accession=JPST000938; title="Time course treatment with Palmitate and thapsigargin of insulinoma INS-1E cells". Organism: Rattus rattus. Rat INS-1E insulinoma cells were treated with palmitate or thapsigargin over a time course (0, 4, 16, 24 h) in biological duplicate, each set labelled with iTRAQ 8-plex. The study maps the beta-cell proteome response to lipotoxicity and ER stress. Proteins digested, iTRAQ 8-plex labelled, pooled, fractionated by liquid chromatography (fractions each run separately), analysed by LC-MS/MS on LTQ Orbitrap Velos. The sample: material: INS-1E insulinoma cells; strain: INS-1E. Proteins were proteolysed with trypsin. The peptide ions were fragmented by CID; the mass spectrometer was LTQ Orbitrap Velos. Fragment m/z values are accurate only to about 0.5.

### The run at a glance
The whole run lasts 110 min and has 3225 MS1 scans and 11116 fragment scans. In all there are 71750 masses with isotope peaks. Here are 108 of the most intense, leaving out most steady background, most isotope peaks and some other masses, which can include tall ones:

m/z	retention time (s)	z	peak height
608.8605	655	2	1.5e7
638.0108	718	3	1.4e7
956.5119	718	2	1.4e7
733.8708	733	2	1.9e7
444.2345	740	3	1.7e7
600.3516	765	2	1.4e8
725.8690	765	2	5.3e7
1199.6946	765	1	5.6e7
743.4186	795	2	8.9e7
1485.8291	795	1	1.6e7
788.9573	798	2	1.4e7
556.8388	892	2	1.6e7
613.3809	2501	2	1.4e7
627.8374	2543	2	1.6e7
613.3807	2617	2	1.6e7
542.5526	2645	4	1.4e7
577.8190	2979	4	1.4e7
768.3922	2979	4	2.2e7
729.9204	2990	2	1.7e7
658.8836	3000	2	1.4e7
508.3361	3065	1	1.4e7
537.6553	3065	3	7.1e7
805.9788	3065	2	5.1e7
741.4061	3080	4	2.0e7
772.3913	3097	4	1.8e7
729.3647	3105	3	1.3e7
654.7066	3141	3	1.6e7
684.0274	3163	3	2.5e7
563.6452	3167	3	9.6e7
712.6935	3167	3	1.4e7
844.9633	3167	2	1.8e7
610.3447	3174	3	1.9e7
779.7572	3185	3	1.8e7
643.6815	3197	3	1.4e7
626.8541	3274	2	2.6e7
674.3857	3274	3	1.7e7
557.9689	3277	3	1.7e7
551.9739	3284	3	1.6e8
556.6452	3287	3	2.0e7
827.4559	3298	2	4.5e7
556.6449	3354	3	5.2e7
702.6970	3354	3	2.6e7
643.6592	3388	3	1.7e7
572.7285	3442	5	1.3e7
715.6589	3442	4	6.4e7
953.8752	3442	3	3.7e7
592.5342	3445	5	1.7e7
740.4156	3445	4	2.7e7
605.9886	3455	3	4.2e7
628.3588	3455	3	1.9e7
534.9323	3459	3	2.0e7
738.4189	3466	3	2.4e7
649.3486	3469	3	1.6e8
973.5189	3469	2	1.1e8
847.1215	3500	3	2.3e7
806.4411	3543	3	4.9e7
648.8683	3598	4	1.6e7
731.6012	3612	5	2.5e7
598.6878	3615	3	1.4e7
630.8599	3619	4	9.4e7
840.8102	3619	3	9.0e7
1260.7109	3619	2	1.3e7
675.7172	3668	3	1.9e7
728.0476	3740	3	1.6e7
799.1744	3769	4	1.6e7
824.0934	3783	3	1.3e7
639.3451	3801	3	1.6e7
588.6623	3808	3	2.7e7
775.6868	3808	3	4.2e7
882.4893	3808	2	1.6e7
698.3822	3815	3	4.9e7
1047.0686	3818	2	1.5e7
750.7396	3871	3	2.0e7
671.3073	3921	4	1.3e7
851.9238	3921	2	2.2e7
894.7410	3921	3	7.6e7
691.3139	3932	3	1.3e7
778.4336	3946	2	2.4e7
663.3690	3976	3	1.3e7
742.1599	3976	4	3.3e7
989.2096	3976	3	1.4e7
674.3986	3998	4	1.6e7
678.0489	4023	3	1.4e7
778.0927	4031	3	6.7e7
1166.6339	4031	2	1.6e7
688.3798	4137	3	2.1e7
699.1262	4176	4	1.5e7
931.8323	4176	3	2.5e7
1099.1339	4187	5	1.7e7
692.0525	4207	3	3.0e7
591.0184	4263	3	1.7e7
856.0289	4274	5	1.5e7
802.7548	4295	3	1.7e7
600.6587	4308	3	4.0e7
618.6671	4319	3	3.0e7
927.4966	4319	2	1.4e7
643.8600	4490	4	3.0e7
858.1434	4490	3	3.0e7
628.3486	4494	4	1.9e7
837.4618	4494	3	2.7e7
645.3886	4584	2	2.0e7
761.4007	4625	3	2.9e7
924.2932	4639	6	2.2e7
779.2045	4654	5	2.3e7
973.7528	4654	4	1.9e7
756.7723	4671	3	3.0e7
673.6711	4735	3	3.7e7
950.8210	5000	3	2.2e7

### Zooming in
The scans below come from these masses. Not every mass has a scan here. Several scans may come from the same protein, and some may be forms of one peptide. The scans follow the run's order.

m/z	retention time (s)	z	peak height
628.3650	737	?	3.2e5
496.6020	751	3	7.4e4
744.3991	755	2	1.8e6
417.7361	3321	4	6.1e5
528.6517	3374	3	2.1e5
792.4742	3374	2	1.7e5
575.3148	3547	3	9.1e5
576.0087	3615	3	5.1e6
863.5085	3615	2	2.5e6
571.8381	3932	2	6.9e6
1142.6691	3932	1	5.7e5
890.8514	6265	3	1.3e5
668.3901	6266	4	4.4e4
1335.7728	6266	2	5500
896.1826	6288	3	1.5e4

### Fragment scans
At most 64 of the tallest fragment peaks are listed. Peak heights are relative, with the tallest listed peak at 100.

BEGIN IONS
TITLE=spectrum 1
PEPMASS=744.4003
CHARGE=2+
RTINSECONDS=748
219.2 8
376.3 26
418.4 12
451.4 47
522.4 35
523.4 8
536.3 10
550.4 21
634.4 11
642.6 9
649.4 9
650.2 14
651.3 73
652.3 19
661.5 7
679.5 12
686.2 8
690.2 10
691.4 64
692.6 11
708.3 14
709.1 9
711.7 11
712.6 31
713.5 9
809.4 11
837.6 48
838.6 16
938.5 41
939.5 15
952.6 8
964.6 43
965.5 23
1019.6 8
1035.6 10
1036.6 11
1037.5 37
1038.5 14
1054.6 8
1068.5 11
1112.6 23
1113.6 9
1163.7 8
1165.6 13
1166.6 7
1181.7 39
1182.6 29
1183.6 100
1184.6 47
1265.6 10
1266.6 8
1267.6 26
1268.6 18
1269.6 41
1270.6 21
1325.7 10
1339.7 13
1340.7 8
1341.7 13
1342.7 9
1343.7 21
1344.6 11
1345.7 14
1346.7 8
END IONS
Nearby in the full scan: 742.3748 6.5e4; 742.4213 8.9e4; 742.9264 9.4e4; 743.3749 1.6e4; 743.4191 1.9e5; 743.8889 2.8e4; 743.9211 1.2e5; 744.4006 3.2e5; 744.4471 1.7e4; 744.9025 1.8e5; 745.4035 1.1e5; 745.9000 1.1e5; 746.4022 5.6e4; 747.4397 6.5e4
Annotated peaks: 376.3 is b1; 451.4 is y1; 536.3 is b2; 550.4 is y2; 651.3 is b3; 652.3 is b3 13C; 661.5 is y3-H2O; 679.5 is y3; 809.4 is b5; 837.6 is y5; 838.6 is y5 13C; 938.5 is b6; 939.5 is b6 13C; 952.6 is y6; 1019.6 is b7-H2O; 1037.5 is b7; 1038.5 is b7 13C; 1112.6 is y7; 1113.6 is y7 13C
Call: [+304.2054]-AC[+57.0215]DSAEVK[+304.2054] [0.98]
Source protein: 3-hydroxy-3-methylglutaryl-coenzyme A reductase (Hmgcr, P51639, Rattus norvegicus)

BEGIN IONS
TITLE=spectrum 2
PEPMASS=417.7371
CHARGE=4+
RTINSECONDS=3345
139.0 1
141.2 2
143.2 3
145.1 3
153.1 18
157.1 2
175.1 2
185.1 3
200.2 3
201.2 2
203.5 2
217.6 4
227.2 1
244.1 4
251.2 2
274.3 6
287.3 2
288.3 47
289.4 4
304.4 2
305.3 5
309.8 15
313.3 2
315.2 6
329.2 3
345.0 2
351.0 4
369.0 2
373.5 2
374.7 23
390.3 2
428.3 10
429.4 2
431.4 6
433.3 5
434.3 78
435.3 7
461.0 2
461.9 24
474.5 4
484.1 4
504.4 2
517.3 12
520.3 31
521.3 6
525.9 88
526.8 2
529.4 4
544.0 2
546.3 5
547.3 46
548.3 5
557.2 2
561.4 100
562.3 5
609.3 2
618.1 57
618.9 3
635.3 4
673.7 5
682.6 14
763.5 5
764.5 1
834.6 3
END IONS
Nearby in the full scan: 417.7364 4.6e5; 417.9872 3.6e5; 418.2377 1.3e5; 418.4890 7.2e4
Annotated peaks: 157.1 is y1-H2O; 288.3 is y2; 309.8 is b3++; 434.3 is b1; 435.3 is b1 13C; 461.9 is y7++; 525.9 is y8++; 529.4 is b2-H2O; 547.3 is b2; 548.3 is b2 13C; 561.4 is y9++; 618.1 is y10++
Call: [+304.2054]-ELAQQYETILR [0.90]; or [+304.2054]-K[+304.2054]PAGC[+57.0215]LEER [0.05]
Source protein: Synaptic vesicle glycoprotein 2A (Sv2a, Q02563, Rattus norvegicus)

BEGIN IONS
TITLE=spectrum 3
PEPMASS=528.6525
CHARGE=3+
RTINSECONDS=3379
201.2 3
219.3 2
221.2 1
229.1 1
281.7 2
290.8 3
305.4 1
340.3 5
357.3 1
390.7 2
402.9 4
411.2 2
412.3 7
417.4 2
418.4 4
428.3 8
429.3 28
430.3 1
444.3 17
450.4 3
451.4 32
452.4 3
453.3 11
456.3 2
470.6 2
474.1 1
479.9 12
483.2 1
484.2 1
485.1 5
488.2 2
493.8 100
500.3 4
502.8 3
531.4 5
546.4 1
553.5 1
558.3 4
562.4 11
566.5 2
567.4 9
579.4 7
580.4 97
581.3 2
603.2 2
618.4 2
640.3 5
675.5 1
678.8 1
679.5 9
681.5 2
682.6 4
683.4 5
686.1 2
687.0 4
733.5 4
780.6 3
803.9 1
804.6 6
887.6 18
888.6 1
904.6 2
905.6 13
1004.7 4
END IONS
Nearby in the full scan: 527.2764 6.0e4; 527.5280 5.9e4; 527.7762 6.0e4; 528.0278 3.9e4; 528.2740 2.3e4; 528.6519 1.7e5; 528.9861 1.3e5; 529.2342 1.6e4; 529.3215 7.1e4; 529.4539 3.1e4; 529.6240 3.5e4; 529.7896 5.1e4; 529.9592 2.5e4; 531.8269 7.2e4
Annotated peaks: 290.8 is y2++; 340.3 is y3++; 402.9 is b5++; 418.4 is b1; 444.3 is b6-H2O++; 451.4 is y1; 452.4 is y1 13C; 453.3 is b6++; 493.8 is b7-H2O++; 502.8 is b7++; 531.4 is b2; 558.3 is b8-H2O++; 562.4 is y2-H2O; 567.4 is b8++; 580.4 is y2; 581.3 is y2 13C; 618.4 is b3; 679.5 is y3; 733.5 is b4; 780.6 is y4; 804.6 is b5; 887.6 is b6-H2O; 888.6 is b6-H2O 13C; 905.6 is b6; 1004.7 is b7
Call: [+304.2054]-LLSDATVEK[+304.2054] [0.99]
Source protein: Similar to XAP-5 protein (Predicted), isoform CRA_a (Fam50a, A6KRQ9, Rattus norvegicus)

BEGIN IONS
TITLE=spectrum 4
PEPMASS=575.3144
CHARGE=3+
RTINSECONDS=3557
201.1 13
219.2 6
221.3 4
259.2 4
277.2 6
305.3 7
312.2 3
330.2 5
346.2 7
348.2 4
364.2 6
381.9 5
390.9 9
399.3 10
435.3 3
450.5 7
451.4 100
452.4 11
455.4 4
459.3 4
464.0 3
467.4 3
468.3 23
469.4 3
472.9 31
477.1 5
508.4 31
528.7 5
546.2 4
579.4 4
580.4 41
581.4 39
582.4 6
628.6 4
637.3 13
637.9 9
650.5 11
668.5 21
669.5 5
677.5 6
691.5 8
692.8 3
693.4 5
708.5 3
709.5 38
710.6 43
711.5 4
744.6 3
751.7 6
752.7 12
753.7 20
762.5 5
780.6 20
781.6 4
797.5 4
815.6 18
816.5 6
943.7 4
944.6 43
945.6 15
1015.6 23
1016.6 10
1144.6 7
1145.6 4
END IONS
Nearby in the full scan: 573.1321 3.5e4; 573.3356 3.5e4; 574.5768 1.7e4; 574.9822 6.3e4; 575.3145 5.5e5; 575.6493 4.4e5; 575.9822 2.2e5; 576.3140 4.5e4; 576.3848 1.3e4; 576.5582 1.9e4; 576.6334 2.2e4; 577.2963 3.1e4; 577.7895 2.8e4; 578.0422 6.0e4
Annotated peaks: 390.9 is y4++; 399.3 is b4-H2O++; 451.4 is y1; 452.4 is y1 13C; 455.4 is y5++; 468.3 is b1; 469.4 is b1 13C; 472.9 is b5++; 508.4 is b6++; 580.4 is y2; 637.3 is b8++; 650.5 is b3-H2O; 668.5 is b3; 669.5 is b3 13C; 691.5 is y3-H2O; 709.5 is y3; 762.5 is y4-H2O; 780.6 is y4; 781.6 is y4 13C; 797.5 is b4-H2O; 815.6 is b4; 816.5 is b4 13C; 944.6 is b5; 945.6 is b5 13C; 1015.6 is b6; 1016.6 is b6 13C; 1144.6 is b7; 1145.6 is b7 13C
Call: [+304.2054]-YLSFEAEEK[+304.2054] [0.99]
Source protein: Pogo transposable element derived with ZNF domain (Pogz, A0ABK0LDR4, Rattus norvegicus)

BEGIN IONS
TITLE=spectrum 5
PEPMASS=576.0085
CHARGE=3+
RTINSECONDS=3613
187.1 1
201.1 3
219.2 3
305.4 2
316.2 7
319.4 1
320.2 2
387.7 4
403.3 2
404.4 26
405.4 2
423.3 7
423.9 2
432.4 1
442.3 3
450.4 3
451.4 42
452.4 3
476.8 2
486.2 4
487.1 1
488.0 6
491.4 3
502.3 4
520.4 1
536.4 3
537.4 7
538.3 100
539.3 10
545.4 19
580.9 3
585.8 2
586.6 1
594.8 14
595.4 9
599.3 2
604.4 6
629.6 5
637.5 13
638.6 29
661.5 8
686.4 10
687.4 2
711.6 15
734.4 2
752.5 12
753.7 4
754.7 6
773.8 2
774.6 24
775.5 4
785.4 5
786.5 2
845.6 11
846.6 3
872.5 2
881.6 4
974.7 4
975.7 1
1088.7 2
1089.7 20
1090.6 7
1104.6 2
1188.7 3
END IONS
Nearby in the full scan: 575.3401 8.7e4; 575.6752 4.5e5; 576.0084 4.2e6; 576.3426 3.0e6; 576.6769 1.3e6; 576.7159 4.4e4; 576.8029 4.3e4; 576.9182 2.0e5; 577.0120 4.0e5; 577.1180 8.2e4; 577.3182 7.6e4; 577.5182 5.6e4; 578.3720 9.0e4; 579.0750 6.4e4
Annotated peaks: 404.4 is b1; 405.4 is b1 13C; 423.3 is b6++; 451.4 is y1; 452.4 is y1 13C; 476.8 is y6++; 488.0 is b7++; 491.4 is b2; 536.4 is b8-H2O++; 538.3 is y2; 539.3 is y2 13C; 545.4 is b8++; 594.8 is b9++; 604.4 is b3; 629.6 is b10-H2O++; 637.5 is y3; 638.6 is b10++; 661.5 is b4; 734.4 is y4-H2O; 752.5 is y4; 753.7 is y4 13C; 774.6 is b5; 775.5 is b5 13C; 845.6 is b6; 846.6 is b6 13C; 881.6 is y5; 974.7 is b7; 975.7 is b7 13C; 1089.7 is b8; 1090.6 is b8 13C; 1188.7 is b9
Call: [+304.2054]-VSLGLAEDVSK[+304.2054] [0.99]
Source protein: 3-hydroxy-3-methylglutaryl-coenzyme A reductase (Hmgcr, P51639, Rattus norvegicus)

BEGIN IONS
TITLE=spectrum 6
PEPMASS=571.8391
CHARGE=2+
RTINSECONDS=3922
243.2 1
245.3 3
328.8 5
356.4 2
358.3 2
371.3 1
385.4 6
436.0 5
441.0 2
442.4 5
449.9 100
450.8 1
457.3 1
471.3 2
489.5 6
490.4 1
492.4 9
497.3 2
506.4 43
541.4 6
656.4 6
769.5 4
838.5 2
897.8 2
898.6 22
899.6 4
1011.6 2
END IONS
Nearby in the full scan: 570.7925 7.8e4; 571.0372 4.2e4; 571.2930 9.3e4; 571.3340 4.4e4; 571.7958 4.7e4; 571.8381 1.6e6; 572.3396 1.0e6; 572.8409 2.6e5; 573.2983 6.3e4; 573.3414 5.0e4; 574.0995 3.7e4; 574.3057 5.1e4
Annotated peaks: 245.3 is y2; 356.4 is y3-H2O; 385.4 is b4++; 442.4 is b1; 449.9 is b5++; 506.4 is b6++; 541.4 is b2; 656.4 is b3; 769.5 is b4; 898.6 is b5; 899.6 is b5 13C; 1011.6 is b6
Call: [+304.2054]-HVDLEIL [0.99]
Source protein: Proton-coupled zinc antiporter SLC30A9, mitochondrial (Slc30a9, A0A8I5ZUD8, Rattus norvegicus)

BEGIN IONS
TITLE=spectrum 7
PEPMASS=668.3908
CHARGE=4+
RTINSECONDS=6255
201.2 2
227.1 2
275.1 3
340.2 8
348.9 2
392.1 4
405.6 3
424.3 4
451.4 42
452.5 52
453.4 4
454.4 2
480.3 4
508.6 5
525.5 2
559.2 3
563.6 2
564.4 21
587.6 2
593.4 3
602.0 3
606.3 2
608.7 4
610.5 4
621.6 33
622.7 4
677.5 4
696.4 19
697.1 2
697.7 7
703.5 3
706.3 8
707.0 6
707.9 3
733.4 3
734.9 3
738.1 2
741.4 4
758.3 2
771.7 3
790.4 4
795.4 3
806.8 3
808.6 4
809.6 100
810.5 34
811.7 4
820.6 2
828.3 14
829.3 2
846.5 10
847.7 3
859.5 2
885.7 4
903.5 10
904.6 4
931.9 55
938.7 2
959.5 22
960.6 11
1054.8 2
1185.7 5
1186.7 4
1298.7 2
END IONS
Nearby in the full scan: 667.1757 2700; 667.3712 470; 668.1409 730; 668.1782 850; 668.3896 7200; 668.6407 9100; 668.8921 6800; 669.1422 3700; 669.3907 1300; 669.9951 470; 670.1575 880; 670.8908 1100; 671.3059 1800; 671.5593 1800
Annotated peaks: 424.3 is a1; 451.4 is y1; 452.5 is b1 or y5++; 564.4 is y2; 677.5 is y3; 696.4 is b3; 809.6 is y11++ or b4; 828.3 is b11++; 903.5 is y5; 904.6 is y5 13C; 931.9 is y13++
Call: [+304.2054]-FPFIPM[+15.9949]PLDYILPELLK[+304.2054] [0.99]
Source protein: Branched-chain alpha-ketoacid dehydrogenase kinase (Bckdk, Q00972, Rattus norvegicus)

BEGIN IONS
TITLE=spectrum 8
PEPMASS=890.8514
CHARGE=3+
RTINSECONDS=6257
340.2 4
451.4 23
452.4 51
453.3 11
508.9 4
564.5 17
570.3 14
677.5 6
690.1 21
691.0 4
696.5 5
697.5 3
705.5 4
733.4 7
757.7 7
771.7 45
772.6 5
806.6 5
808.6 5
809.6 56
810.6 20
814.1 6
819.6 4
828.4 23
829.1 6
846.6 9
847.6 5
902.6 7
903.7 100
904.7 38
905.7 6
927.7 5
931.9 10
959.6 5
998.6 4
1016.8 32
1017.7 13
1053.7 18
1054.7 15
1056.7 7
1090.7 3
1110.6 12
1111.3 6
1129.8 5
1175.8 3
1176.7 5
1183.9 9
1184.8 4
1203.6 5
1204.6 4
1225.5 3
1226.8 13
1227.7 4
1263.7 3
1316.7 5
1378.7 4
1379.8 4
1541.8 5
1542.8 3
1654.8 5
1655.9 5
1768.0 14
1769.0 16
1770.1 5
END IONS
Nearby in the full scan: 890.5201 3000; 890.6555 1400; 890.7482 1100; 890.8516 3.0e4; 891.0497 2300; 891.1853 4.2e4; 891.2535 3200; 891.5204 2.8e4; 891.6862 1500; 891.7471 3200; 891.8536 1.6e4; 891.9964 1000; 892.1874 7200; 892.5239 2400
The same neutral mass as scan 7, at another charge and at about the same time. The peaks in common include scan 7's b3, b11++, y1, y2, y3, y5 and y13++.
Annotated peaks: 451.4 is y1; 452.4 is b1; 453.3 is b1 13C; 508.9 is y6++; 564.5 is y2; 677.5 is y3; 690.1 is b9++; 696.5 is b3; 697.5 is b3 13C; 771.7 is b10++; 806.6 is y4; 809.6 is b4 or y11++; 828.4 is b11++; 903.7 is y5; 904.7 is y5 13C; 931.9 is y13++; 1016.8 is y6; 1017.7 is y6 13C; 1053.7 is b6; 1110.6 is y16++ or b16++; 1129.8 is y7; 1263.7 is b8; 1378.7 is b9; 1379.8 is b9 13C; 1541.8 is b10; 1542.8 is b10 13C; 1654.8 is b11; 1655.9 is b11 13C; 1768.0 is b12; 1769.0 is b12 13C
Call: [+304.2054]-FPFIPM[+15.9949]PLDYILPELLK[+304.2054] [0.99]
Source protein: Branched-chain alpha-ketoacid dehydrogenase kinase (Bckdk, Q00972, Rattus norvegicus)

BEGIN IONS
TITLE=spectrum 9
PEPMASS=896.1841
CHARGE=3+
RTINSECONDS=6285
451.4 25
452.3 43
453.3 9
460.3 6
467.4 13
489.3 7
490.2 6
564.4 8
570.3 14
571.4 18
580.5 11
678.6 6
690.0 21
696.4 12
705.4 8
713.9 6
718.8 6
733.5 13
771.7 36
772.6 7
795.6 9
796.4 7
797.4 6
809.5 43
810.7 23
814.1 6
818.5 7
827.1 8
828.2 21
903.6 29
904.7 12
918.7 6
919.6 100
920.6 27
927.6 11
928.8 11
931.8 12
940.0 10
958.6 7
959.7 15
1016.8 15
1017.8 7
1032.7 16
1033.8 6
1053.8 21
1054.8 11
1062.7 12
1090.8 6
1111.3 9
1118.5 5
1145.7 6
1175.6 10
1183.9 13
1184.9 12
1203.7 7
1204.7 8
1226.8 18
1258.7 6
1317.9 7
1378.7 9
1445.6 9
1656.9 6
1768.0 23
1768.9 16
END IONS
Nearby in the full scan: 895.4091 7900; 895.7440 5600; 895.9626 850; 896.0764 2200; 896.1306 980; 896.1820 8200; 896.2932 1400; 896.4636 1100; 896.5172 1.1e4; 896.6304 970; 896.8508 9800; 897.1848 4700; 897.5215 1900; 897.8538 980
Compared with scan 7, the neutral mass is about 16.00 Da heavier. Recurring here: that scan's b3, b11++, y1 and y2. Shifted by that mass, divided by the ion's charge: that scan's y5 to 919.6, y13++ to 940.0.
Annotated peaks: 451.4 is y1; 452.3 is b1; 453.3 is b1 13C; 460.3 is y5++; 564.4 is y2; 678.6 is b3-H2O; 690.0 is b9++; 696.4 is b3; 771.7 is b10++; 809.5 is b4; 810.7 is b4 13C; 828.2 is b11++; 919.6 is y5; 920.6 is y5 13C; 940.0 is y13++; 1032.7 is y6; 1033.8 is y6 13C; 1145.7 is y7; 1378.7 is b9; 1768.0 is b12; 1768.9 is b12 13C
Call: [+304.2054]-FPFIPM[+15.9949]PLDYILP[+15.9949]ELLK[+304.2054] [0.50]; or [+304.2054]-FPFIP[+15.9949]MPLDYILP[+15.9949]ELLK[+304.2054] [0.15]
Source protein: Branched-chain alpha-ketoacid dehydrogenase kinase (Bckdk, Q00972, Rattus norvegicus), if the peptide is right

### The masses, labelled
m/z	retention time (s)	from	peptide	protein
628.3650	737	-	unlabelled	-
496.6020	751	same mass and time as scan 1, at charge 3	[+304.2054]-AC[+57.0215]DSAEVK[+304.2054]	Hmgcr
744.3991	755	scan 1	[+304.2054]-AC[+57.0215]DSAEVK[+304.2054]	Hmgcr
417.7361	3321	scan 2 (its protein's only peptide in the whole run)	[+304.2054]-ELAQQYETILR	Sv2a (rests on one peptide)
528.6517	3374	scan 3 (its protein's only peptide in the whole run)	[+304.2054]-LLSDATVEK[+304.2054]	Fam50a (rests on one peptide)
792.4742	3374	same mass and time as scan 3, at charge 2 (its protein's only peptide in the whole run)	[+304.2054]-LLSDATVEK[+304.2054]	Fam50a (rests on one peptide)
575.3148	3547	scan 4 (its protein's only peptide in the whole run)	[+304.2054]-YLSFEAEEK[+304.2054]	Pogz (rests on one peptide)
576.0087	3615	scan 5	[+304.2054]-VSLGLAEDVSK[+304.2054]	Hmgcr
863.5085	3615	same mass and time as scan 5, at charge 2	[+304.2054]-VSLGLAEDVSK[+304.2054]	Hmgcr
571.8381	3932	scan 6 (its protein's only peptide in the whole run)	[+304.2054]-HVDLEIL	Slc30a9 (rests on one peptide)
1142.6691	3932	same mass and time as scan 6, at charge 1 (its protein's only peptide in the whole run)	[+304.2054]-HVDLEIL	Slc30a9 (rests on one peptide)
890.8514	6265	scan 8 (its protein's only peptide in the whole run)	[+304.2054]-FPFIPM[+15.9949]PLDYILPELLK[+304.2054]	Bckdk (rests on one peptide)
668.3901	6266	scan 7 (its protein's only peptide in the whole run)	[+304.2054]-FPFIPM[+15.9949]PLDYILPELLK[+304.2054]	Bckdk (rests on one peptide)
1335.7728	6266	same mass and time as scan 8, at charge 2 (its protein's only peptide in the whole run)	[+304.2054]-FPFIPM[+15.9949]PLDYILPELLK[+304.2054]	Bckdk (rests on one peptide)
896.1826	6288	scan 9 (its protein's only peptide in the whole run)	[+304.2054]-FPFIPM[+15.9949]PLDYILP[+15.9949]ELLK[+304.2054] (uncertain)	Bckdk, if the peptide is right (rests on one peptide)

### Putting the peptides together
- Scans 1 and 5: 2 peptides of 3-hydroxy-3-methylglutaryl-coenzyme A reductase (Hmgcr, P51639, Rattus norvegicus). These scans cover residues 289-299 and 598-605 of its 887 residues.